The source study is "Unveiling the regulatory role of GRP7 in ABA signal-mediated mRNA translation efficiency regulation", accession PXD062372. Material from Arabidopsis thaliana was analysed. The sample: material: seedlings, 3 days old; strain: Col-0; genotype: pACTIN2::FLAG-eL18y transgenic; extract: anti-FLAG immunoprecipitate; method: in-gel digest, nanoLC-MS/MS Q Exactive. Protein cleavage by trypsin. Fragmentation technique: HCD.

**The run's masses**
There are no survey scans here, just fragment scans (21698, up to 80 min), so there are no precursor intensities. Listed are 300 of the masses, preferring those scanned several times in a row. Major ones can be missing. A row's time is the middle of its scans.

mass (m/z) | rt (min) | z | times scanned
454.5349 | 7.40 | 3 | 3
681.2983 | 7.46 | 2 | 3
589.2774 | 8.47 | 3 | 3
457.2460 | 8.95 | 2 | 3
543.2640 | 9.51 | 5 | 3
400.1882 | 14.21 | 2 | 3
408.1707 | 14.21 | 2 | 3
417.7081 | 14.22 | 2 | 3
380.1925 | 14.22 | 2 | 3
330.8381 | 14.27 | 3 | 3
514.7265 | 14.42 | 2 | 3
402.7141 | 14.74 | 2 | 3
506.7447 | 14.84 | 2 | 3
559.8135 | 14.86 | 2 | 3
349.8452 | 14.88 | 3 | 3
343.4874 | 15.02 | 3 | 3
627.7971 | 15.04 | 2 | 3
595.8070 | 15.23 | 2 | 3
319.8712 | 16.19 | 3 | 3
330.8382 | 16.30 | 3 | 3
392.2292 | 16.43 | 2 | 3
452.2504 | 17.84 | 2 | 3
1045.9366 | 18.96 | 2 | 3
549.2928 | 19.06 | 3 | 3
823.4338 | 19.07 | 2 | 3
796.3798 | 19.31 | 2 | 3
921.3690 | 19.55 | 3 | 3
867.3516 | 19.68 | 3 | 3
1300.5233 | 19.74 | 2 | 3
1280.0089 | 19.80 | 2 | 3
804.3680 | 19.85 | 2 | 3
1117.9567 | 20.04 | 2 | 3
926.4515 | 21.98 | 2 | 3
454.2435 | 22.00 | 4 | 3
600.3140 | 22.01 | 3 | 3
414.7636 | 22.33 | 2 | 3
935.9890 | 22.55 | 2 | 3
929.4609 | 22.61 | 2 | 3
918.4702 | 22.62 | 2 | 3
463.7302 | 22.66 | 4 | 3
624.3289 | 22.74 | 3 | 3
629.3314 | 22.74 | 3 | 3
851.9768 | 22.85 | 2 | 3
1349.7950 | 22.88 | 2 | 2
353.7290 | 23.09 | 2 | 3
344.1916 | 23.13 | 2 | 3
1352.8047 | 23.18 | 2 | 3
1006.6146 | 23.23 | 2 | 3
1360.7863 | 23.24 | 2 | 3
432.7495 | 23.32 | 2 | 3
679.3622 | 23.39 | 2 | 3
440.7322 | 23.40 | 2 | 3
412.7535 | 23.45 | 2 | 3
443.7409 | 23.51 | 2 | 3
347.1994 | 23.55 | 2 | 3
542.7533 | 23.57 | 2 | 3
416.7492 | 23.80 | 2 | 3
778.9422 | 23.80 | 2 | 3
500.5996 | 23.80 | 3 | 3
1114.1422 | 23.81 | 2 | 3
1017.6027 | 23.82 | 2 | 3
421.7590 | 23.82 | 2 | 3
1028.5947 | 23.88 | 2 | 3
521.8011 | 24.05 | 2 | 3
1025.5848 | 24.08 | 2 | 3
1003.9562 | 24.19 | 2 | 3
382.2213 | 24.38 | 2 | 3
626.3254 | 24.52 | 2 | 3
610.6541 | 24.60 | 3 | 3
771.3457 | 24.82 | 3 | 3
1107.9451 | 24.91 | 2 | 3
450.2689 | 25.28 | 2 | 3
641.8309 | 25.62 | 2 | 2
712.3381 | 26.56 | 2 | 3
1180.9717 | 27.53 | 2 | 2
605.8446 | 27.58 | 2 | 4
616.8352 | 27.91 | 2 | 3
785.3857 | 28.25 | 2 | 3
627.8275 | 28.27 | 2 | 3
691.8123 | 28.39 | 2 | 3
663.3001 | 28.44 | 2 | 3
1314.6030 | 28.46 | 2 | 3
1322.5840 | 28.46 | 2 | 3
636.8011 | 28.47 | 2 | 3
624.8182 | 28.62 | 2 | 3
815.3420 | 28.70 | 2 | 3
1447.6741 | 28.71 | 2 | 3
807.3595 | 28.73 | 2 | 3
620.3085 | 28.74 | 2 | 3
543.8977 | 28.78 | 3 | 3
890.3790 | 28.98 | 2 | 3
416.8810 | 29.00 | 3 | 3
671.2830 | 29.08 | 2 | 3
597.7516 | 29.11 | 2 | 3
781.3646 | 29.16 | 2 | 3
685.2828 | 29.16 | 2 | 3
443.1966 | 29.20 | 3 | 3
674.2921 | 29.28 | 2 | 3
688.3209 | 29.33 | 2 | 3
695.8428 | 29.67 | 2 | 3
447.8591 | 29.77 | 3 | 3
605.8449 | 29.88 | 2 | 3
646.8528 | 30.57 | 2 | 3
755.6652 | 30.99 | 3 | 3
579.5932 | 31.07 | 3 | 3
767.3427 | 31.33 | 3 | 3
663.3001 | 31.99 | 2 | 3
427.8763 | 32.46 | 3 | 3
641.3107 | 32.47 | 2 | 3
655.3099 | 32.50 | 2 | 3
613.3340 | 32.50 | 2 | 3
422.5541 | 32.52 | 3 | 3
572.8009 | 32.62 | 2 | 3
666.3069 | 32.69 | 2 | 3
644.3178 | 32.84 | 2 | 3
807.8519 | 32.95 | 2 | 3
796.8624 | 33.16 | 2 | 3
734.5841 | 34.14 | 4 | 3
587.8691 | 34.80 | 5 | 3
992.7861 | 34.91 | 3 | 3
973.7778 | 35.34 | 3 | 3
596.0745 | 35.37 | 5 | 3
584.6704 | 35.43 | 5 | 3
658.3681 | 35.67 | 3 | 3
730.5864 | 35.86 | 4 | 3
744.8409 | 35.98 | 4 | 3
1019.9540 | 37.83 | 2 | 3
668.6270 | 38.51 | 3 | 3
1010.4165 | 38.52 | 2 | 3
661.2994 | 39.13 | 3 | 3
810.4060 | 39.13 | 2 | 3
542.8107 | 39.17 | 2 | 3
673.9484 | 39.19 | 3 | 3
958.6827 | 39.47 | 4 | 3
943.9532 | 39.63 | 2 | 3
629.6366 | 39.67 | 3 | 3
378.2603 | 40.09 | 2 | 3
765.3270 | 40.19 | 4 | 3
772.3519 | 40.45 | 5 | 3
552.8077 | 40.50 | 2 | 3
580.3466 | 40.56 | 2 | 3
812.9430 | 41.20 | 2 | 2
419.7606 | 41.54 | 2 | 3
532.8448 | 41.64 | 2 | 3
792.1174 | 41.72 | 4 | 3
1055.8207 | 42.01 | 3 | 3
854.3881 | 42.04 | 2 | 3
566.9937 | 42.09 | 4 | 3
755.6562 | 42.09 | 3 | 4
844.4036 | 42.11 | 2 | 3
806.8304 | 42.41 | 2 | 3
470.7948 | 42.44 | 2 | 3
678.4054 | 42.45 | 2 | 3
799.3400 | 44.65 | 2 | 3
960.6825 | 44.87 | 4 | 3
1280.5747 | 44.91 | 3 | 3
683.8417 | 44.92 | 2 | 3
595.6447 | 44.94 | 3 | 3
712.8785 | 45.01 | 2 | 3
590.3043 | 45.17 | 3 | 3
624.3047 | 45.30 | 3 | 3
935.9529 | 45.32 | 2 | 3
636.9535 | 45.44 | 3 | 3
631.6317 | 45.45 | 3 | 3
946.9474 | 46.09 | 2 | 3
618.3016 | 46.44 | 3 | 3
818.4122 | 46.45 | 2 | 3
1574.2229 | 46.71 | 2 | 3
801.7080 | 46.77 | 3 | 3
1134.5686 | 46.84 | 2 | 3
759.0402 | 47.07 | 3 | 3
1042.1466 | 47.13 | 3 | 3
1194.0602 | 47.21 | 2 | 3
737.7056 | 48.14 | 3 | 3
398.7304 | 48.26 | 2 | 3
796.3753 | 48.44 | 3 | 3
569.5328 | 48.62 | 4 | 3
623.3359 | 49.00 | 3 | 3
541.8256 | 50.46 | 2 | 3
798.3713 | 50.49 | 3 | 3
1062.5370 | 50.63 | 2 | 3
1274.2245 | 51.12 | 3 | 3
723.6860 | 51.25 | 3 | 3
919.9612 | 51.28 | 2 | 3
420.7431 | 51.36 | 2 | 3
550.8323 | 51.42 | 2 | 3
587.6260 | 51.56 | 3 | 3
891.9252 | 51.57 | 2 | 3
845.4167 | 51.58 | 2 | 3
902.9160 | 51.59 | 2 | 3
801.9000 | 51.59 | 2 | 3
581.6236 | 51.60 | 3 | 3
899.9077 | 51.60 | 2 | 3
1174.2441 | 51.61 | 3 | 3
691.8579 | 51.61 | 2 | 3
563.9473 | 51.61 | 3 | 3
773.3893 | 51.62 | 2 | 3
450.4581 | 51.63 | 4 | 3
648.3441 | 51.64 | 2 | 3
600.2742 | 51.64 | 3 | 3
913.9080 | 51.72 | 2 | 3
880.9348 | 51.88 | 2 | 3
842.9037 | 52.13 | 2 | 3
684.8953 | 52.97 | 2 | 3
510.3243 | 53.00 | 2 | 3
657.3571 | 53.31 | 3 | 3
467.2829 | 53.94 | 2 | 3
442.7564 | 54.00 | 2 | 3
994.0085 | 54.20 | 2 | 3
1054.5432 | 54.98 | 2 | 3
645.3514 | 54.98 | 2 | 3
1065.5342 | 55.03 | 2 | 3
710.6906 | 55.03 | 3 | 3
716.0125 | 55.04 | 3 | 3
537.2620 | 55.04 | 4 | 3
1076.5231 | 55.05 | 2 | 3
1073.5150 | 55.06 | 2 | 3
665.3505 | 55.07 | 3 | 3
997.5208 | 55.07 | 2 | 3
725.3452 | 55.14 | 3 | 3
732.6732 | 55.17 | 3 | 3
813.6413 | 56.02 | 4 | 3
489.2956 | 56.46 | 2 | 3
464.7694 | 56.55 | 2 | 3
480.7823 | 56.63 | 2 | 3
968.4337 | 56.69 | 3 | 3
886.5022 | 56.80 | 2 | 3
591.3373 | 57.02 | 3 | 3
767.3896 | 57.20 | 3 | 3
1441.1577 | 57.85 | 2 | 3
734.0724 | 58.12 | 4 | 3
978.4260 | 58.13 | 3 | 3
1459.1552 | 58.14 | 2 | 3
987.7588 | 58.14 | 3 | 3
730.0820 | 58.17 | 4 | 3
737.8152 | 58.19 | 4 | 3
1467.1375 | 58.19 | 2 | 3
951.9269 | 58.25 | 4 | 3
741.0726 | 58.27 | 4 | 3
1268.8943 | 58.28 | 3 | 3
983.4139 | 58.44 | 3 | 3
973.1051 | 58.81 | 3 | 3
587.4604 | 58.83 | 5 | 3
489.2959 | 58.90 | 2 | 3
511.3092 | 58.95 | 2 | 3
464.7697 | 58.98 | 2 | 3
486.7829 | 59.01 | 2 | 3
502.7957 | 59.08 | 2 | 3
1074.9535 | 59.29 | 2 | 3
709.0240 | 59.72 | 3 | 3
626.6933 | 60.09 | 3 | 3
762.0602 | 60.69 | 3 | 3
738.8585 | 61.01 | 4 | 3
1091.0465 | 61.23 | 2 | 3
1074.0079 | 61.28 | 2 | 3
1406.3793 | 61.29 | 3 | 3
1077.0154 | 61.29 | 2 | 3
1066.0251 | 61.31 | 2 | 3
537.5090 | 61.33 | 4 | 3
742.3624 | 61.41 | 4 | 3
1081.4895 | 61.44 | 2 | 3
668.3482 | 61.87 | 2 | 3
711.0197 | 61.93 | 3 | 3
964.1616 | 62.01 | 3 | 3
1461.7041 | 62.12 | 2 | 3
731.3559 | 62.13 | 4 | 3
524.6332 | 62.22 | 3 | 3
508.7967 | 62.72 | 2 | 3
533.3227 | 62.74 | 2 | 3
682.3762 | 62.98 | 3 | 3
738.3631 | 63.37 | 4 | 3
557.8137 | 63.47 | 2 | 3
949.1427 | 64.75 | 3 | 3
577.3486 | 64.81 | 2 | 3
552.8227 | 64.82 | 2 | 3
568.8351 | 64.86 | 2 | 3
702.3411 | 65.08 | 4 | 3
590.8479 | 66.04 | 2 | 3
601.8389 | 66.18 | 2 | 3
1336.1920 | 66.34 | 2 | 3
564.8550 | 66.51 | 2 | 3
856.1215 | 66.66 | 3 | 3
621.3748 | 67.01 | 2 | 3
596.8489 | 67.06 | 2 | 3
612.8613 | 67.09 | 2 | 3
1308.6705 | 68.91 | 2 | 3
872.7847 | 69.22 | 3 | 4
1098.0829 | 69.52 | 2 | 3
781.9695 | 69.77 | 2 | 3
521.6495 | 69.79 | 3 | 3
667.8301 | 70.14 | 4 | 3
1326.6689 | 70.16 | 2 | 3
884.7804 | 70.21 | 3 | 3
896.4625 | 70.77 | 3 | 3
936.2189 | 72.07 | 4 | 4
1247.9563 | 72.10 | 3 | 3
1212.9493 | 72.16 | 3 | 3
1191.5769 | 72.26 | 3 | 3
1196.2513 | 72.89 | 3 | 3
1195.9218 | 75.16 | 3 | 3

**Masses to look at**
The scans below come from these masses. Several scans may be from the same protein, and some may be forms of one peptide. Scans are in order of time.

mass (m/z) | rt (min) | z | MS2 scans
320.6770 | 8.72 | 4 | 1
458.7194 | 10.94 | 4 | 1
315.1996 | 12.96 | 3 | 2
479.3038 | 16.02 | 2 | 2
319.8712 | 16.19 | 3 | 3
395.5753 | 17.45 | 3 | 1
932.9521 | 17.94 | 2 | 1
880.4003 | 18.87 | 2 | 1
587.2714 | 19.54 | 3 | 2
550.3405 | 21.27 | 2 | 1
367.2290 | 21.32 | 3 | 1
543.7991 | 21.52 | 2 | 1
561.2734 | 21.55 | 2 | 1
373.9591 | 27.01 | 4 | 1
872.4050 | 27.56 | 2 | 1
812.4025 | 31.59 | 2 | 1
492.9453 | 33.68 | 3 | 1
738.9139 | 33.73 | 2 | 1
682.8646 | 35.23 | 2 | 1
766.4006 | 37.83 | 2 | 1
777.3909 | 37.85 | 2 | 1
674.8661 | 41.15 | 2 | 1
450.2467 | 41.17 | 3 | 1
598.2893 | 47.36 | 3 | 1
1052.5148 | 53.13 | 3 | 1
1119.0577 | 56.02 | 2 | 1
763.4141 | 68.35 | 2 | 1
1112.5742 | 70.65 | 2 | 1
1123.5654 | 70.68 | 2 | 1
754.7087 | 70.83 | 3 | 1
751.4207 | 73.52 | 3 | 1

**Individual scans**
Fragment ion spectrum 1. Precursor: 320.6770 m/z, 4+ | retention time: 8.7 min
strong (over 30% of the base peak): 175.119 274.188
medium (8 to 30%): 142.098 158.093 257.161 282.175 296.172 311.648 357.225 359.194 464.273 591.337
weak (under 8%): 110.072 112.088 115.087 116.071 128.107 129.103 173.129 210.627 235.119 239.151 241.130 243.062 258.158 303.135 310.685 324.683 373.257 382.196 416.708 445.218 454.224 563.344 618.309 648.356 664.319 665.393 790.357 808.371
Proposed sequence: VTRPHGN[+0.9840]SGVVR
Estimated confidence: 98%
Close rivals: none in contention
From: Large ribosomal subunit protein eL33y (RPL35AC, Q9C912) (or a close relative)
Matched peaks: y1 at 175.119; y2 at 274.188; y3 at 373.257; b3 at 357.225; b5 at 591.337; b5++ at 296.172; b6 at 648.356; b6++ at 324.683; b7++ at 382.196; b9++ at 454.224; y1-NH3 at 158.093; y2-NH3 at 257.161; b8-H2O++ at 416.708; b9-H2O++ at 445.218; a2 at 173.129; a5 at 563.344; internal PH at 235.119; internal TR at 258.158; immonium H at 110.072; immonium R-NH3 at 112.088

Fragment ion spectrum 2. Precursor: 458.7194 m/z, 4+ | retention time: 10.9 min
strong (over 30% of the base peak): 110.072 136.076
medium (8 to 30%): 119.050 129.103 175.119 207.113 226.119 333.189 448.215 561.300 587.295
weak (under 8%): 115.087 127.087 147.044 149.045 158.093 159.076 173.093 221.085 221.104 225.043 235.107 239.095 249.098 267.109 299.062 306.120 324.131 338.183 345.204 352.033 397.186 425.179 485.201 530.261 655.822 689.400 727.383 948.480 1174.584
Proposed sequence: YATGEHPQGSDKLDSAR
Estimated confidence: 99%
Close rivals: none in contention
From: Oleosin 18.5 kDa (At4g25140, P29525)
Matched peaks: y1 at 175.119; y3 at 333.189; y4 at 448.215; y5 at 561.300; y6 at 689.400; y6++ at 345.204; y9 at 948.480; y11++ at 587.295; y12++ at 655.822; b2 at 235.107; y1-NH3 at 158.093; y10-NH3++ at 530.261; a2 at 207.113; internal TG at 159.076; internal AT at 173.093; internal PQ at 226.119; internal EH-H2O at 249.098; internal EH at 267.109; internal GEH-H2O at 306.120; internal GEH at 324.131; internal TGEH at 425.179; internal PQGSD at 485.201; immonium H at 110.072; immonium Y at 136.076

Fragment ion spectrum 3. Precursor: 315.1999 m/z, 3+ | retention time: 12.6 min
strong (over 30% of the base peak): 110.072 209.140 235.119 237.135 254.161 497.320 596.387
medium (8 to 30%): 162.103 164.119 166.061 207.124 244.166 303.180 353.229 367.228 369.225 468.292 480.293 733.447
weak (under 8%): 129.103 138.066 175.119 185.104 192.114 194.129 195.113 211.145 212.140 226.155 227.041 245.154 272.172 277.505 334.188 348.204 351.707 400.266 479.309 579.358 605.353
Proposed sequence: LPHVPRPK
Estimated confidence: 99%
Close rivals: none in contention
From: Large ribosomal subunit protein uL1x (RPL10AC, P59231)
Matched peaks: y2 at 244.166; y3 at 400.266; y4 at 497.320; y5 at 596.387; y6 at 733.447; y6++ at 367.228; y6+++ at 245.154; y7+++ at 277.505; b2 at 211.145; b3 at 348.204; y1-H2O at 129.103; y2-H2O at 226.155; y4-H2O at 479.309; y4-NH3 at 480.293; y5-NH3 at 579.358; internal PHV at 334.188; internal VPR at 353.229; immonium H at 110.072

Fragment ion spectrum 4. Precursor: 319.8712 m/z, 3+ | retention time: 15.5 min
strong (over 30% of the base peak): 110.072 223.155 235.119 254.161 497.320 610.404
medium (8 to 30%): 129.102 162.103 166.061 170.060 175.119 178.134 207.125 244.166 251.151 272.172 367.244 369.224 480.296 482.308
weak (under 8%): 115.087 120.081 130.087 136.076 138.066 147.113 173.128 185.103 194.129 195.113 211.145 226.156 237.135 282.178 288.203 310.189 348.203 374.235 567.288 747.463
Proposed sequence: LPHIPRPK
Estimated confidence: 99%
Close rivals: none in contention
From: Large ribosomal subunit protein uL1z (RPL10AA, Q8VZB9) (or a close relative)
Matched peaks: y1 at 147.113; y2 at 244.166; y4 at 497.320; y5 at 610.404; y6 at 747.463; y6++ at 374.235; y7+++ at 282.178; b2 at 211.145; b3 at 348.203; y1-H2O at 129.102; y1-NH3 at 130.087; y2-H2O at 226.156; y4-NH3 at 480.296; internal IPR at 367.244; immonium H at 110.072

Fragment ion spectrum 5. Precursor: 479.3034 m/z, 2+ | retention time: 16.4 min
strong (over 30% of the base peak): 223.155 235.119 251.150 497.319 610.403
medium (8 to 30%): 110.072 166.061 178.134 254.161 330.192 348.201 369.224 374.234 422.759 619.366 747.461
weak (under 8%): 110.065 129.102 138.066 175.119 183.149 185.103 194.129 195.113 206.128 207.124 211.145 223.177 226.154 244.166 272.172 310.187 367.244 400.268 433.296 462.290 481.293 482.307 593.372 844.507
The same neutral mass as scan 4, in a different charge state. The peaks in common include that scan's b2, b3, y2, y4, y5, y6 and y6++.
Proposed sequence: LPHIPRPK
Estimated confidence: 99%
Close rivals: none in contention
From: Large ribosomal subunit protein uL1z (RPL10AA, Q8VZB9) (or a close relative)
Matched peaks: y2 at 244.166; y3 at 400.268; y4 at 497.319; y5 at 610.403; y6 at 747.461; y6++ at 374.234; y7 at 844.507; y7++ at 422.759; b2 at 211.145; b3 at 348.201; y1-H2O at 129.102; y2-H2O at 226.154; y5-NH3 at 593.372; b3-H2O at 330.192; a2 at 183.149; internal PH-CO at 207.124; internal HI-CO at 223.155; internal PH at 235.119; internal HI at 251.150; internal PR at 254.161; internal IPR at 367.244; immonium H at 110.072

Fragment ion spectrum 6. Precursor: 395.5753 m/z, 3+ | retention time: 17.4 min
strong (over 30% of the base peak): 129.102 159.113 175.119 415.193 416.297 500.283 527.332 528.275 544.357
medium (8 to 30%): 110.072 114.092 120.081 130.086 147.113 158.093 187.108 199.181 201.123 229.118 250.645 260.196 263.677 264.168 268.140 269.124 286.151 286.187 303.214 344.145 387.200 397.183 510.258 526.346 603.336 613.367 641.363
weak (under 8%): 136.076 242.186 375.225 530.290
Proposed sequence: ERELIQLKR
Estimated confidence: 99%
Close rivals: none in contention
From: Large ribosomal subunit protein uL30w (RPL7D, Q9LHP1)
Matched peaks: y1 at 175.119; y2 at 303.214; y3 at 416.297; y4 at 544.357; b2 at 286.151; b3 at 415.193; b4 at 528.275; b5 at 641.363; y1-NH3 at 158.093; y2-NH3 at 286.187; y4-H2O at 526.346; y4-NH3 at 527.332; y4-NH3++ at 264.168; b2-H2O at 268.140; b2-NH3 at 269.124; b3-H2O at 397.183; a3 at 387.200; a4 at 500.283; a5 at 613.367; internal LK at 242.186

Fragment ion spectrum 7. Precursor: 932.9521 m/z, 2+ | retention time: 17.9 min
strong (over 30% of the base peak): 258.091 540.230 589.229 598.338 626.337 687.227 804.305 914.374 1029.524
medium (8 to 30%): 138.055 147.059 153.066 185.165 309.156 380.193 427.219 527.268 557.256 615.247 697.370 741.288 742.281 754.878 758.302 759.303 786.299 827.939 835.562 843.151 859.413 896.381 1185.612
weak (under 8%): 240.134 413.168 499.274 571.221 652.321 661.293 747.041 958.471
Proposed sequence: none found

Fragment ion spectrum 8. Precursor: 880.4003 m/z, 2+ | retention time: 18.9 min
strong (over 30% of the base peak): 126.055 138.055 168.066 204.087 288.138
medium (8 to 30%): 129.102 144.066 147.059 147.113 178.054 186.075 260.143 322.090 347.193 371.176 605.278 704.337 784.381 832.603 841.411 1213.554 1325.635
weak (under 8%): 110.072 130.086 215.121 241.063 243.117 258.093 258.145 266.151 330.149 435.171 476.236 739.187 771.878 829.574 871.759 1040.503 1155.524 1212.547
Proposed sequence: IC[+71.0371]M[+15.9949]LGDAQHVEEAEK
Estimated confidence: 75%
Close rivals: none in contention
From: Large ribosomal subunit protein uL1z (RPL10AA, Q8VZB9) (or a close relative), if the peptide is right
Matched peaks: y1 at 147.113; y3 at 347.193; y4 at 476.236; y6 at 704.337; y7 at 841.411; y9 at 1040.503; y11 at 1212.547; y12 at 1325.635; b2 at 288.138; b3 at 435.171; b5 at 605.278; b10 at 1155.524; y1-H2O at 129.102; y1-NH3 at 130.086; y2-H2O at 258.145; b3-CH4SO at 371.176; a2 at 260.143; immonium H at 110.072

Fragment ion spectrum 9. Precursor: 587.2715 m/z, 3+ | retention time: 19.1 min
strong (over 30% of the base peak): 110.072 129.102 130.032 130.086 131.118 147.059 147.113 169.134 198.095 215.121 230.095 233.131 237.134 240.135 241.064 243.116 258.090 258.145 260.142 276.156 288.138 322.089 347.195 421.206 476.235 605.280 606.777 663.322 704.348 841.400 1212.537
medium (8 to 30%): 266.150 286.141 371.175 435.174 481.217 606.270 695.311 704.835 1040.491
Proposed sequence: IC[+71.0371]M[+15.9949]LGDAQHVEEAEK
Estimated confidence: 75%
Close rivals: none in contention
From: Large ribosomal subunit protein uL1z (RPL10AA, Q8VZB9) (or a close relative), if the peptide is right
Matched peaks: y1 at 147.113; y2 at 276.156; y3 at 347.195; y4 at 476.235; y6 at 704.348; y7 at 841.400; y7++ at 421.206; y9 at 1040.491; y11 at 1212.537; y11++ at 606.777; y12++ at 663.322; b2 at 288.138; b3 at 435.174; b5 at 605.280; y1-H2O at 129.102; y1-NH3 at 130.086; y2-H2O at 258.145; b3-CH4SO at 371.175; a2 at 260.142; internal HV at 237.134; internal LGD at 286.141; internal C[+71.0371]M[+15.9949] at 322.089; immonium H at 110.072

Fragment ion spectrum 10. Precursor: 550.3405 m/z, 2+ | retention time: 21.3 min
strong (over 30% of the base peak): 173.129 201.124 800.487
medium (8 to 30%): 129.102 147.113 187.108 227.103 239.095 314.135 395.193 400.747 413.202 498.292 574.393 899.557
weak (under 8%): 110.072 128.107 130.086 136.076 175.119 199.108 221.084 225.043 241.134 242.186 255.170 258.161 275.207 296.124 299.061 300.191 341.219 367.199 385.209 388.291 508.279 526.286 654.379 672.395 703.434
Proposed sequence: TVVPESVLKK
Estimated confidence: 99%
Close rivals: none in contention
From: Large ribosomal subunit protein uL30w (RPL7D, Q9LHP1)
Matched peaks: y1 at 147.113; y2 at 275.207; y3 at 388.291; y5 at 574.393; y6 at 703.434; y7 at 800.487; y7++ at 400.747; y8 at 899.557; b2 at 201.124; b3 at 300.191; b5 at 526.286; y1-H2O at 129.102; y1-NH3 at 130.086; b5-H2O at 508.279; a2 at 173.129; a5 at 498.292; internal SV at 187.108; internal PE-CO at 199.108; internal PE at 227.103; internal LK at 242.186; internal PES-H2O at 296.124; internal PES at 314.135; internal VPES at 413.202; internal PESVLK at 654.379

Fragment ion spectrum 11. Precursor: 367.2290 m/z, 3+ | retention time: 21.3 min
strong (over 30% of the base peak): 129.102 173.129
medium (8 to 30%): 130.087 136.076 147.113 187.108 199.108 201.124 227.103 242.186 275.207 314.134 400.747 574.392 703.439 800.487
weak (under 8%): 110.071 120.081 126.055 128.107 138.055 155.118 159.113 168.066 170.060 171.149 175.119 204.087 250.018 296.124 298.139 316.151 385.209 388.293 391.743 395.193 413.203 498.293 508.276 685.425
The same neutral mass as scan 10, at another charge and at about the same time. The peaks in common include scan 10's b2, y1, y2, y3, y5, y6, y7 and y7++.
Proposed sequence: TVVPESVLKK
Estimated confidence: 99%
Close rivals: none in contention
From: Large ribosomal subunit protein uL30w (RPL7D, Q9LHP1)
Matched peaks: y1 at 147.113; y2 at 275.207; y3 at 388.293; y5 at 574.392; y6 at 703.439; y7 at 800.487; y7++ at 400.747; b2 at 201.124; y1-H2O at 129.102; y1-NH3 at 130.087; y6-H2O at 685.425; y7-H2O++ at 391.743; b5-H2O at 508.276; a2 at 173.129; internal SV-CO at 159.113; internal SV at 187.108; internal PE-CO at 199.108; internal PE at 227.103; internal LK at 242.186; internal PES-H2O at 296.124; internal ESV-H2O at 298.139; internal PES at 314.134; internal ESV at 316.151; internal VPES at 413.203

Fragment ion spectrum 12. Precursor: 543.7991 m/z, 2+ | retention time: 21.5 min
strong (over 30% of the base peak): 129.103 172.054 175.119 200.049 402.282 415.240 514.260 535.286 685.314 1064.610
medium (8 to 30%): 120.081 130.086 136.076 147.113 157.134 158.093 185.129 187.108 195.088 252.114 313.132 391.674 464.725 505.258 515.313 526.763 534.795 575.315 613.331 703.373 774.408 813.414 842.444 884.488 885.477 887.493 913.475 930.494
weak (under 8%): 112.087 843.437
Proposed sequence: LASYLDKVR plus a sodium ion in place of a proton (+21.982 Da), site not determined
Estimated confidence: 90%
Close rivals: none in contention
From: Keratin, type I cytoskeletal 10 (KRT10, P13645, Homo sapiens) (or a close relative), a common contaminant
Matched peaks: y1 at 175.119; y3 at 402.282; b2 at 185.129; b6 at 685.314; b7 at 813.414; y1-NH3 at 158.093; a2 at 157.134; precursor-H2O++ at 534.795; precursor-NH3++ at 535.286; immonium R-NH3 at 112.087; immonium Y at 136.076

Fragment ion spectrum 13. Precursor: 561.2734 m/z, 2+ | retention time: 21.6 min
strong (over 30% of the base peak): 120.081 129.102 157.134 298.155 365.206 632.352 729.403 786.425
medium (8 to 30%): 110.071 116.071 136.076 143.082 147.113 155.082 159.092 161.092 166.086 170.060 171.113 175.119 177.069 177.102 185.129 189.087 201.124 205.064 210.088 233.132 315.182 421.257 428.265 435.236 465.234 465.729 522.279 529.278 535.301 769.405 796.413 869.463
Proposed sequence: STM[+15.9949]GPPNRVF
Estimated confidence: 99%
Close rivals: none in contention
From: Large ribosomal subunit protein uL1x (RPL10AC, P59231)
Matched peaks: y1 at 166.086; y3 at 421.257; y4 at 535.301; y5 at 632.352; y6 at 729.403; y6++ at 365.206; y7 at 786.425; b2 at 189.087; y7-NH3 at 769.405; y8-CH4SO at 869.463; a2 at 161.092; precursor-CH4SO++ at 529.278; internal GP at 155.082; internal M[+15.9949]G-CO at 177.069; internal M[+15.9949]G at 205.064; immonium F at 120.081

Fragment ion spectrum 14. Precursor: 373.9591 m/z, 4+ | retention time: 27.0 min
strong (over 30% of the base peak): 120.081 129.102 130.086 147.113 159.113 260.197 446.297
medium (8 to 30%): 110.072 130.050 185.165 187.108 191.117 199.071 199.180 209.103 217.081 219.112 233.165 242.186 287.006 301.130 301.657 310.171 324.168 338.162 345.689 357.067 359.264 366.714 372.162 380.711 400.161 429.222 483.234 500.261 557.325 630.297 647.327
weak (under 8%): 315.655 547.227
Proposed sequence: KYHAFLASESVIK
Estimated confidence: 99%
Close rivals: none in contention
From: Large ribosomal subunit protein uL1z (RPL10AA, Q8VZB9)
Matched peaks: y1 at 147.113; y2 at 260.197; y3 at 359.264; y4 at 446.297; b3 at 429.222; b4 at 500.261; b5 at 647.327; b5++ at 324.168; b6++ at 380.711; y1-H2O at 129.102; y1-NH3 at 130.086; y2-H2O at 242.186; y5-H2O at 557.325; b4-NH3 at 483.234; b5-NH3 at 630.297; b5-NH3++ at 315.655; internal SV-CO at 159.113; internal SV at 187.108; internal AF-CO at 191.117; internal SE-H2O at 199.071; internal HA at 209.103; internal SE at 217.081; internal AF at 219.112; internal YH at 301.130; immonium H at 110.072; immonium F at 120.081

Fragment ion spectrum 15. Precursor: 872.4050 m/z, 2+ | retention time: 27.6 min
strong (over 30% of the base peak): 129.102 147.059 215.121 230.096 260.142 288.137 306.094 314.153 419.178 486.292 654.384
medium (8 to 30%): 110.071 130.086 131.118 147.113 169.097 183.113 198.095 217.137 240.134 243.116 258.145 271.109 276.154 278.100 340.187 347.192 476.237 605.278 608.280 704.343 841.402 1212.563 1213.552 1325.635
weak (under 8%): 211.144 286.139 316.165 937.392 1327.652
Proposed sequence: IC[+71.0371]MLGDAQHVEEAEK
Estimated confidence: 75%
Close rivals: none in contention
From: Large ribosomal subunit protein uL1z (RPL10AA, Q8VZB9) (or a close relative), if the peptide is right
Matched peaks: y1 at 147.113; y2 at 276.154; y3 at 347.192; y4 at 476.237; y5 at 605.278; y6 at 704.343; y7 at 841.402; y11 at 1212.563; y12 at 1325.635; b2 at 288.137; b3 at 419.178; y1-H2O at 129.102; y1-NH3 at 130.086; y2-H2O at 258.145; a2 at 260.142; internal C[+71.0371]M-CO at 278.100; internal LGD at 286.139; internal C[+71.0371]M at 306.094; immonium H at 110.071

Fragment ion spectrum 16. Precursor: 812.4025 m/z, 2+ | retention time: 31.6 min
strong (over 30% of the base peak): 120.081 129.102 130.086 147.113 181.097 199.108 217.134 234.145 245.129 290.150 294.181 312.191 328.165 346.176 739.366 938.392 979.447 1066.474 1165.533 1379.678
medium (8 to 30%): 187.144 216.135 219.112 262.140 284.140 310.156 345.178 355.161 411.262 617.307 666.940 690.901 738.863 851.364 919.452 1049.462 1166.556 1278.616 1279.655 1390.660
Proposed sequence: FPTLVSHQESLESK + a sodium ion in place of a proton (+21.982 Da) (site open)
Estimated confidence: 90%
Close rivals: none in contention
From: Large ribosomal subunit protein uL1z (RPL10AA, Q8VZB9) (or a close relative)
Matched peaks: y1 at 147.113; y2 at 234.145; y8 at 979.447; y9 at 1066.474; y10 at 1165.533; y11 at 1278.616; y12 at 1379.678; y13++ at 738.863; b2 at 245.129; b3 at 346.176; b12 at 1390.660; y1-H2O at 129.102; y1-NH3 at 130.086; y2-H2O at 216.135; y3-H2O at 345.178; y9-NH3 at 1049.462; b3-H2O at 328.165; a2 at 217.134; internal PT-H2O at 181.097; internal PT at 199.108; internal PTL-H2O at 294.181; internal PTL at 312.191; internal PTLV at 411.262; immonium F at 120.081

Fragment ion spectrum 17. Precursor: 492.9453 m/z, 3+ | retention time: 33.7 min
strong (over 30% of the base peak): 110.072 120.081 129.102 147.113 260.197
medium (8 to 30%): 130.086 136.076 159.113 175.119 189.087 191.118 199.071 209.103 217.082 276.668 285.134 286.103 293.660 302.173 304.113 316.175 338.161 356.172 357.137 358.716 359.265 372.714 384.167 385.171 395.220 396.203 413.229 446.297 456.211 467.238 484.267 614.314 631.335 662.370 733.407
Proposed sequence: KFHAFLASESVIK
Estimated confidence: 99%
Close rivals: none in contention
From: Large ribosomal subunit protein uL1x (RPL10AC, P59231)
Matched peaks: y1 at 147.113; y2 at 260.197; y3 at 359.265; y4 at 446.297; y6 at 662.370; y7 at 733.407; b3 at 413.229; b4 at 484.267; b5 at 631.335; b5++ at 316.175; b6++ at 372.714; y1-H2O at 129.102; y1-NH3 at 130.086; b3-H2O at 395.220; b3-NH3 at 396.203; b4-NH3 at 467.238; b5-NH3 at 614.314; internal SE-CO at 189.087; internal SE-H2O at 199.071; internal HA at 209.103; internal SE at 217.082; internal FH at 285.134; internal SES-H2O at 286.103; internal SES at 304.113; internal FHA at 356.172; immonium H at 110.072; immonium F at 120.081

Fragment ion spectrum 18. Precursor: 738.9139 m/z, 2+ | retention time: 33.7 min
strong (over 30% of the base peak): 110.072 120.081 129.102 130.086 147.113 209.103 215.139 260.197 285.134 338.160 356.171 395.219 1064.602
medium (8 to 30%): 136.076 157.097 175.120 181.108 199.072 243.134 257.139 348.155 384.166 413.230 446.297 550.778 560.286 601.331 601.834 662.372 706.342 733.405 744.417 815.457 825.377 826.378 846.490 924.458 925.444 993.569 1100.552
The same neutral mass as scan 17, in a different charge state and at about the same time. The peaks in common include scan 17's b3, y1, y2, y4, y6 and y7.
Proposed sequence: KFHAFLASESVIK
Estimated confidence: 99%
Close rivals: none in contention
From: Large ribosomal subunit protein uL1x (RPL10AC, P59231)
Matched peaks: y1 at 147.113; y2 at 260.197; y4 at 446.297; y6 at 662.372; y7 at 733.405; y8 at 846.490; y9 at 993.569; y10 at 1064.602; y11++ at 601.331; b3 at 413.230; b6 at 744.417; b7 at 815.457; y1-H2O at 129.102; y1-NH3 at 130.086; b3-H2O at 395.219; b10-H2O at 1100.552; b10-H2O++ at 550.778; internal HA-CO at 181.108; internal HA at 209.103; internal FH-CO at 257.139; internal FH at 285.134; internal FHA at 356.171; immonium H at 110.072; immonium F at 120.081; y11++ 13C at 601.834

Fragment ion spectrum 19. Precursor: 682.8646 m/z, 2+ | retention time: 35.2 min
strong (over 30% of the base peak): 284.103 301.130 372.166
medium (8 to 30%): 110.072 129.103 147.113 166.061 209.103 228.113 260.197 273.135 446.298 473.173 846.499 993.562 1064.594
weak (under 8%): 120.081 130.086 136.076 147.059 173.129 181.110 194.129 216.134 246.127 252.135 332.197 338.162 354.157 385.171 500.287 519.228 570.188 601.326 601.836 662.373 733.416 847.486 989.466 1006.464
Relative to scan 14, the neutral mass is about 128.09 Da lighter. Shared peaks include that scan's y1, y2 and y4. Shifted by that mass: scan 14's b3 to 301.130 (b2 here), b4 to 372.166 (b3 here).
Proposed sequence: YHAFLASESVIK
Estimated confidence: 99%
Close rivals: none in contention
From: Large ribosomal subunit protein uL1z (RPL10AA, Q8VZB9) (or a close relative)
Matched peaks: y1 at 147.113; y2 at 260.197; y4 at 446.298; y6 at 662.373; y7 at 733.416; y8 at 846.499; y9 at 993.562; y10 at 1064.594; b2 at 301.130; b3 at 372.166; b9 at 1006.464; y1-H2O at 129.103; y1-NH3 at 130.086; b3-H2O at 354.157; a2 at 273.135; internal HA-CO at 181.110; internal HA at 209.103; internal AFL at 332.197; immonium H at 110.072; immonium F at 120.081; immonium Y at 136.076

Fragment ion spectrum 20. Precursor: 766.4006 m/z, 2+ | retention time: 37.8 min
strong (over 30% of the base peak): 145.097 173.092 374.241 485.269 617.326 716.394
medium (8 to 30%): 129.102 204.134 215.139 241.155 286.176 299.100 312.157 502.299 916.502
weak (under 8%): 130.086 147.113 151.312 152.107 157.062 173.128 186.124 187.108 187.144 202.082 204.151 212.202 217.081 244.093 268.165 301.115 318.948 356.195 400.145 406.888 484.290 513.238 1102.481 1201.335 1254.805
Proposed sequence: TALTDNSIVDQGLGK
Estimated confidence: 99%
Close rivals: none in contention
From: Large ribosomal subunit protein uL30w (RPL7D, Q9LHP1)
Matched peaks: y1 at 147.113; y2 at 204.134; y4 at 374.241; y5 at 502.299; y6 at 617.326; y7 at 716.394; y9 at 916.502; b2 at 173.092; b3 at 286.176; y1-H2O at 129.102; y1-NH3 at 130.086; y2-H2O at 186.124; y2-NH3 at 187.108; y5-NH3 at 485.269; b3-H2O at 268.165; a2 at 145.097; internal LT-CO at 187.144; internal NS at 202.082; internal LT at 215.139; internal TD at 217.081; internal DQ at 244.093; internal DQG at 301.115; internal QGLG at 356.195

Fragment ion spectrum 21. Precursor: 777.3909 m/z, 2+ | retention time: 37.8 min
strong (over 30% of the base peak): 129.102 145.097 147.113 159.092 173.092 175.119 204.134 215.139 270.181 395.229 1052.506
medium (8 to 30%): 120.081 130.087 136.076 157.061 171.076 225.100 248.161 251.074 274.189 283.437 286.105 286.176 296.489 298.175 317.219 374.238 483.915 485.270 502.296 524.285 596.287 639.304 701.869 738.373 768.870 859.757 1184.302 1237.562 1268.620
Compared with scan 20, this peptide measures about 21.98 Da heavier. Shared peaks include scan 20's b2, b3, y1, y2, y4 and y5. Shifted by that mass: that scan's y6 to 639.304, y7 to 738.373.
Proposed sequence: TALTDNSIVDQGLGK and a sodium ion in place of a proton (+21.982 Da), position not fixed by the fragments
Estimated confidence: 90%
Close rivals: none in contention
From: Large ribosomal subunit protein uL30w (RPL7D, Q9LHP1)
Matched peaks: y1 at 147.113; y2 at 204.134; y3 at 317.219; y4 at 374.238; y5 at 502.296; y6 at 639.304; y7 at 738.373; y12 at 1268.620; b2 at 173.092; b3 at 286.176; b10 at 1052.506; b12 at 1237.562; y1-H2O at 129.102; y1-NH3 at 130.087; y5-NH3 at 485.270; a2 at 145.097; precursor-NH3++ at 768.870; internal LT at 215.139

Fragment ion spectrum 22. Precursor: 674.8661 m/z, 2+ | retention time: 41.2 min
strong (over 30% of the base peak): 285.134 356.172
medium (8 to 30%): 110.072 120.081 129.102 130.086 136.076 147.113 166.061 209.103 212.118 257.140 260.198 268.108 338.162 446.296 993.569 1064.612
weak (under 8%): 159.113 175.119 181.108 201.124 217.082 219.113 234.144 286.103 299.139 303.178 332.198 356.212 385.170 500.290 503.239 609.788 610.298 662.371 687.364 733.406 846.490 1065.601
Against scan 18, the neutral mass is about 128.10 Da lighter. Recurring here: scan 18's y1, y2, y4, y6, y7, y8, y9 and y10. Moved by the same mass: scan 18's b3 to 285.134 (b2 here), b7 to 687.364 (b6 here).
Proposed sequence: FHAFLASESVIK
Estimated confidence: 99%
Close rivals: none in contention
From: Large ribosomal subunit protein uL1x (RPL10AC, P59231)
Matched peaks: y1 at 147.113; y2 at 260.198; y4 at 446.296; y6 at 662.371; y7 at 733.406; y8 at 846.490; y9 at 993.569; y10 at 1064.612; b2 at 285.134; b3 at 356.172; b4 at 503.239; b6 at 687.364; y1-H2O at 129.102; y1-NH3 at 130.086; b3-H2O at 338.162; a2 at 257.140; internal HA-CO at 181.108; internal HA at 209.103; internal SE at 217.082; internal AF at 219.113; internal AFL at 332.198; immonium H at 110.072; immonium F at 120.081

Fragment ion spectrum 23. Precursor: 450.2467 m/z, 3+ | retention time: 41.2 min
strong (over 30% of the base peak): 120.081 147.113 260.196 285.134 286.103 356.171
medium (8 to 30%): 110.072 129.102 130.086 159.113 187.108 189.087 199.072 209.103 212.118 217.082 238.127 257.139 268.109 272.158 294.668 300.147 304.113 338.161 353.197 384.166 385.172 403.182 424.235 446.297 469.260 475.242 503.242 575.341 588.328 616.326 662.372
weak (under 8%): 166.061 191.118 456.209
The same neutral mass as scan 22, in a different charge state and at about the same time. Recurring here: that scan's b2, b3, b4, y1, y2, y4 and y6.
Proposed sequence: FHAFLASESVIK
Estimated confidence: 99%
Close rivals: none in contention
From: Large ribosomal subunit protein uL1x (RPL10AC, P59231)
Matched peaks: y1 at 147.113; y2 at 260.196; y4 at 446.297; y5 at 575.341; y6 at 662.372; b2 at 285.134; b3 at 356.171; b4 at 503.242; b5 at 616.326; y1-H2O at 129.102; y1-NH3 at 130.086; b3-H2O at 338.161; a2 at 257.139; a4 at 475.242; a5 at 588.328; internal SV-CO at 159.113; internal SV at 187.108; internal SE-CO at 189.087; internal SE-H2O at 199.072; internal HA at 209.103; internal SE at 217.082; internal LAS at 272.158; internal SES-H2O at 286.103; internal SES at 304.113; internal SESV at 403.182; immonium H at 110.072; immonium F at 120.081

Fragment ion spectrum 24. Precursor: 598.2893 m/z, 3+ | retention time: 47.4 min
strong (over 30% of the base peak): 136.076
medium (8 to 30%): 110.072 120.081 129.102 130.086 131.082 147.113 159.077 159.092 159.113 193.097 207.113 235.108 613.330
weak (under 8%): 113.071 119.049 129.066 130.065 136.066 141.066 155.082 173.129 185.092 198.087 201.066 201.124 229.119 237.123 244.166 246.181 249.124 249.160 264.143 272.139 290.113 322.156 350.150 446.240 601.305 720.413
Proposed sequence: not identified

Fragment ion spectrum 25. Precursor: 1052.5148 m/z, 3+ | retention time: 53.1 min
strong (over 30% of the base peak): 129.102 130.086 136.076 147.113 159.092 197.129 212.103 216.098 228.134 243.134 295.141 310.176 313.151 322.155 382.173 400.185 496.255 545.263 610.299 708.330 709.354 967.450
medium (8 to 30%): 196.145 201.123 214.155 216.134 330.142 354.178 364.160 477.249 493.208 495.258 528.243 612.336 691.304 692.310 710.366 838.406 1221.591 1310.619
Proposed sequence: SKSNQYPNTSLVQIEGVNTQEEVNWYK
Estimated confidence: 90%
Close rivals: none in contention
From: Large ribosomal subunit protein eL33y (RPL35AC, Q9C912) (or a close relative)
Matched peaks: y1 at 147.113; y2 at 310.176; y3 at 496.255; y4 at 610.299; y6 at 838.406; y7 at 967.450; b2 at 216.134; b5 at 545.263; b6 at 708.330; y1-H2O at 129.102; y1-NH3 at 130.086; b4-NH3 at 400.185; b5-NH3 at 528.243; b6-NH3 at 691.304; internal SL at 201.123; internal PN at 212.103; internal NT at 216.098; internal VQ at 228.134; internal IE at 243.134; internal PNT-H2O at 295.141; internal PNT at 313.151; internal SNQ at 330.142; internal PNTSLV at 612.336; immonium Y at 136.076; immonium W at 159.092

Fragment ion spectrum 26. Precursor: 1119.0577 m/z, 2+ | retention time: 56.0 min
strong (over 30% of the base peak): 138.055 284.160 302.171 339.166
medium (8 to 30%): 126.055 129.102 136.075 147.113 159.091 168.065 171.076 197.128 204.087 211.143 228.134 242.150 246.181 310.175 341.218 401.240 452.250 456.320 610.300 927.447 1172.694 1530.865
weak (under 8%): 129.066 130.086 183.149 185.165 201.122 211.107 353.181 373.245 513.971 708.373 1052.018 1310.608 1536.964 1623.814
Against scan 25, the neutral mass is about 918.42 Da lighter. Shared peaks include that scan's y1, y2 and y4.
Proposed sequence: TSLVQIEGVNTQEEVNWYK
Estimated confidence: 90%
Close rivals: none in contention
From: Large ribosomal subunit protein eL33y (RPL35AC, Q9C912) (or a close relative)
Matched peaks: y1 at 147.113; y2 at 310.175; y4 at 610.300; y10 at 1310.608; b3 at 302.171; b4 at 401.240; y1-H2O at 129.102; y1-NH3 at 130.086; b2-H2O at 171.076; b3-H2O at 284.160; a4 at 373.245; internal LVQ at 341.218; immonium Y at 136.075; immonium W at 159.091

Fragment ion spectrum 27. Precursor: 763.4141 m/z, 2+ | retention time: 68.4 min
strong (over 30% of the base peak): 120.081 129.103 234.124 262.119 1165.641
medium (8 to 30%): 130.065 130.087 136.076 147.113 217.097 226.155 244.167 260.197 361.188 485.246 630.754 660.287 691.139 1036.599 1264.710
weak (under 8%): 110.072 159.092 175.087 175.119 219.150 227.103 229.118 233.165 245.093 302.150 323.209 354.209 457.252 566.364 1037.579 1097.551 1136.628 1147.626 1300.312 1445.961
Proposed sequence: NFVETIELQIGLK + a sodium ion in place of a proton (+21.982 Da) (site open)
Estimated confidence: 40%
Close rivals: none in contention
From: Large ribosomal subunit protein uL1z (RPL10AA, Q8VZB9), if the peptide is right
Matched peaks: y1 at 147.113; y2 at 260.197; y9 at 1036.599; y10 at 1165.641; y11 at 1264.710; b2 at 262.119; b3 at 361.188; y1-H2O at 129.103; y1-NH3 at 130.087; y10-H2O at 1147.626; b2-NH3 at 245.093; a2 at 234.124; internal VE at 229.118; immonium F at 120.081

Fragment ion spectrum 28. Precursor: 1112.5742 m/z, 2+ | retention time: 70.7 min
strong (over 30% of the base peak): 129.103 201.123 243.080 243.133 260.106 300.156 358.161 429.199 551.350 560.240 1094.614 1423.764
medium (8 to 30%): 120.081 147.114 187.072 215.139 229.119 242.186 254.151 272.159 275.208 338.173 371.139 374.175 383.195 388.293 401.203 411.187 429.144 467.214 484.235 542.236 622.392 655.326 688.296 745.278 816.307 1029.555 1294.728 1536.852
Proposed sequence: ADLEMQIESLTEELAYLKK
Estimated confidence: 99%
Close rivals: none in contention
From: Keratin, type I cytoskeletal 10 (KRT10, P13645, Homo sapiens) (or a close relative), a common contaminant
Matched peaks: y1 at 147.114; y2 at 275.208; y3 at 388.293; y5 at 622.392; y9 at 1094.614; y11 at 1294.728; y12 at 1423.764; y13 at 1536.852; b2 at 187.072; b3 at 300.156; b4 at 429.199; b5 at 560.240; b6 at 688.296; y1-H2O at 129.103; b4-H2O at 411.187; a3 at 272.159; a4 at 401.203; internal SL at 201.123; internal LT at 215.139; internal DL at 229.119; internal LK at 242.186; internal LE at 243.133; internal MQ at 260.106; internal DLE at 358.161; internal LEM at 374.175

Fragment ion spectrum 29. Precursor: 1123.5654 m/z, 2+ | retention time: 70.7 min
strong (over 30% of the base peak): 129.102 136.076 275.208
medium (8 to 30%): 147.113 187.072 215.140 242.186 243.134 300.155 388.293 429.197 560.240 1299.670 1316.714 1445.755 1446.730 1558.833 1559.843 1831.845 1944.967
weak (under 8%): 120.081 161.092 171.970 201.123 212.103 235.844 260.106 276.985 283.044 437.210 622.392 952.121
Against scan 28, this peptide measures about 21.98 Da heavier. Recurring here: that scan's b2, b3, b4, b5, y1, y2, y3 and y5. Shifted by that mass: scan 28's y11 to 1316.714, y12 to 1445.755, y13 to 1558.833.
Proposed sequence: ADLEMQIESLTEELAYLKK, carrying a sodium ion in place of a proton (+21.982 Da) at an undetermined site
Estimated confidence: 90%
Close rivals: none in contention
From: Keratin, type I cytoskeletal 10 (KRT10, P13645, Homo sapiens) (or a close relative), a common contaminant
Matched peaks: y1 at 147.113; y2 at 275.208; y3 at 388.293; y5 at 622.392; y11 at 1316.714; y12 at 1445.755; y13 at 1558.833; b2 at 187.072; b3 at 300.155; b4 at 429.197; b5 at 560.240; y1-H2O at 129.102; y11-NH3 at 1299.670; internal SL at 201.123; internal LT at 215.140; internal LK at 242.186; internal LE at 243.134; internal MQ at 260.106; immonium Y at 136.076; y13 13C at 1559.843

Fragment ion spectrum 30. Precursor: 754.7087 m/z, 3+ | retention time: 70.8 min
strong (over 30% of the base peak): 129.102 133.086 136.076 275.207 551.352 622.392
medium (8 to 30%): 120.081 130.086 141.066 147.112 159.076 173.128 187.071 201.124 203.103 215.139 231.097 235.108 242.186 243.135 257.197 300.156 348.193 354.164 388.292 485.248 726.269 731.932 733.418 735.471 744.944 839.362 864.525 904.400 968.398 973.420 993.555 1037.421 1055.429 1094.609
Relative to scan 29, this peptide measures about 15.99 Da heavier. Shared peaks include scan 29's b2, b3, y1, y2, y3 and y5.
Proposed sequence: ADLEM[+15.9949]QIESLTEELAYLKK with a sodium ion in place of a proton (+21.982 Da) (unlocalised)
Estimated confidence: 90%
Close rivals: none in contention
From: Keratin, type I cytoskeletal 10 (KRT10, P13645, Homo sapiens) (or a close relative), a common contaminant
Matched peaks: y1 at 147.112; y2 at 275.207; y3 at 388.292; y4 at 551.352; y5 at 622.392; y6 at 735.471; y7 at 864.525; y8 at 993.555; y9 at 1094.609; b2 at 187.071; b3 at 300.156; b6 at 726.269; b7 at 839.362; b8 at 968.398; b9 at 1055.429; y1-H2O at 129.102; y1-NH3 at 130.086; y2-H2O at 257.197; b8-CH4SO at 904.400; b9-H2O at 1037.421; a2 at 159.076; internal SL-CO at 173.128; internal SL at 201.124; internal TE-CO at 203.103; internal LT at 215.139; internal TE at 231.097; internal AY at 235.108; internal LK at 242.186; internal IE at 243.135; internal LAY at 348.193; immonium Y at 136.076

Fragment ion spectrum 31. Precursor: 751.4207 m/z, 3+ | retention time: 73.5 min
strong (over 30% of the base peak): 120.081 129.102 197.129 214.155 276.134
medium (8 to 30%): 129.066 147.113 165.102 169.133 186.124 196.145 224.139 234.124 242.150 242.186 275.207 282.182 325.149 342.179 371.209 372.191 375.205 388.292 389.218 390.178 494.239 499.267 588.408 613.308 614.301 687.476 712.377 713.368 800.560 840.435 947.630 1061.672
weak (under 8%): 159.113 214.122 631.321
Proposed sequence: QIFQNVQM[+15.9949]SVNFLVSLLKK
Estimated confidence: 50%
Close rivals: QLFQNVQM[+15.9949]SVNFLVSLLKK 50%
Leucine and isoleucine cannot be told apart here.
From: Large ribosomal subunit protein uL1z (RPL10AA, Q8VZB9) (or a close relative)
Matched peaks (best match): y1 at 147.113; y2 at 275.207; y3 at 388.292; y5 at 588.408; y6 at 687.476; y7 at 800.560; y8 at 947.630; y9 at 1061.672; b2 at 242.150; b3 at 389.218; b5 at 631.321; y1-H2O at 129.102; b2-H2O at 224.139; b3-H2O at 371.209; b3-NH3 at 372.191; b4-H2O at 499.267; b5-H2O at 613.308; b6-H2O at 712.377; b6-NH3 at 713.368; b7-H2O at 840.435; a2 at 214.155; internal LK at 242.186; internal FQ at 276.134; internal QNV at 342.179; internal NFL at 375.205; internal FQN at 390.178; immonium F at 120.081

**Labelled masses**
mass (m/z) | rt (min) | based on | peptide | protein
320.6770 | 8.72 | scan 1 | VTRPHGN[+0.9840]SGVVR | RPL35AC (or a close relative)
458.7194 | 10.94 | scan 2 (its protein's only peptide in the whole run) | YATGEHPQGSDKLDSAR | At4g25140 (rests on one peptide)
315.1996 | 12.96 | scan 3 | LPHVPRPK | RPL10AC
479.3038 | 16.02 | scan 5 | LPHIPRPK | RPL10AA (or a close relative)
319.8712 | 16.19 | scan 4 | LPHIPRPK | RPL10AA (or a close relative)
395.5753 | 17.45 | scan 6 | ERELIQLKR | RPL7D
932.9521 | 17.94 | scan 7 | unknown | -
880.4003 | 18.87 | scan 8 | IC[+71.0371]M[+15.9949]LGDAQHVEEAEK (uncertain) | RPL10AA (or a close relative), if the peptide is right
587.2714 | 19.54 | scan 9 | IC[+71.0371]M[+15.9949]LGDAQHVEEAEK (uncertain) | RPL10AA (or a close relative), if the peptide is right
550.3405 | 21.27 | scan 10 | TVVPESVLKK | RPL7D
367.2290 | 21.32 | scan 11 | TVVPESVLKK | RPL7D
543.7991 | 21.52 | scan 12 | LASYLDKVR with a sodium ion in place of a proton (+21.982 Da); the site is not settled | KRT10 of Homo sapiens (or a close relative), a contaminant
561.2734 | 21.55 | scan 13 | STM[+15.9949]GPPNRVF | RPL10AC
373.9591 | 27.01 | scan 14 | KYHAFLASESVIK | RPL10AA
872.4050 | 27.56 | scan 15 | IC[+71.0371]MLGDAQHVEEAEK (uncertain) | RPL10AA (or a close relative), if the peptide is right
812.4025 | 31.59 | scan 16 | FPTLVSHQESLESK with a sodium ion in place of a proton (+21.982 Da); the site is not settled | RPL10AA (or a close relative)
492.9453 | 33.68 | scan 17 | KFHAFLASESVIK | RPL10AC
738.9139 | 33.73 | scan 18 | KFHAFLASESVIK | RPL10AC
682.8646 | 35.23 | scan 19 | YHAFLASESVIK | RPL10AA (or a close relative)
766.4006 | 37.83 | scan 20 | TALTDNSIVDQGLGK | RPL7D
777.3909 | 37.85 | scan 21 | TALTDNSIVDQGLGK + a sodium ion in place of a proton (+21.982 Da) (site open) | RPL7D
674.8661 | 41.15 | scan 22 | FHAFLASESVIK | RPL10AC
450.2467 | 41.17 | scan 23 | FHAFLASESVIK | RPL10AC
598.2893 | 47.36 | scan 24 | unknown | -
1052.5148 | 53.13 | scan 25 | SKSNQYPNTSLVQIEGVNTQEEVNWYK | RPL35AC (or a close relative)
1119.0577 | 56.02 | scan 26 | TSLVQIEGVNTQEEVNWYK | RPL35AC (or a close relative)
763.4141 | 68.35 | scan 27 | NFVETIELQIGLK and a sodium ion in place of a proton (+21.982 Da), position not fixed by the fragments (only a guess) | RPL10AA, if the peptide is right
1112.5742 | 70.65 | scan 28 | ADLEMQIESLTEELAYLKK | KRT10 of Homo sapiens (or a close relative), a contaminant
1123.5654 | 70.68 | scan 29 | ADLEMQIESLTEELAYLKK and a sodium ion in place of a proton (+21.982 Da), position not fixed by the fragments | KRT10 of Homo sapiens (or a close relative), a contaminant
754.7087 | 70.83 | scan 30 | ADLEM[+15.9949]QIESLTEELAYLKK + a sodium ion in place of a proton (+21.982 Da) (site open) | KRT10 of Homo sapiens (or a close relative), a contaminant
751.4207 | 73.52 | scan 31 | QIFQNVQM[+15.9949]SVNFLVSLLKK (I or L uncertain) | RPL10AA (or a close relative)

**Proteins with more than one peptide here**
- Scans 1, 25 and 26: 3 peptides of Large ribosomal subunit protein eL33y (RPL35AC, Q9C912). These scans cover residues 24-50 and 76-87 of its 112 residues. Each could also come from a close relative.
- Scans 3, 13, 17, 18, 22 and 23: 4 peptides of Large ribosomal subunit protein uL1x (RPL10AC, P59231). These scans cover residues 55-62, 106-118 and 208-217 of its 217 residues.
- Scans 4, 5, 14, 16, 19 and 31: 5 peptides of Large ribosomal subunit protein uL1z (RPL10AA, Q8VZB9). These scans cover residues 54-61, 105-117, 133-146 and 177-195 of its 216 residues. 4 of the peptides could also come from a close relative. Scans 8, 9, 15 and 27 may belong here too.
- Scans 6, 10, 11, 20 and 21: 3 peptides of Large ribosomal subunit protein uL30w (RPL7D, Q9LHP1). These scans cover residues 8-17, 61-69 and 163-177 of its 244 residues.
- Scans 12, 28, 29 and 30: 2 peptides of Keratin, type I cytoskeletal 10 (KRT10, P13645, Homo sapiens), a common contaminant. These scans cover residues 157-165 and 267-285 of its 584 residues.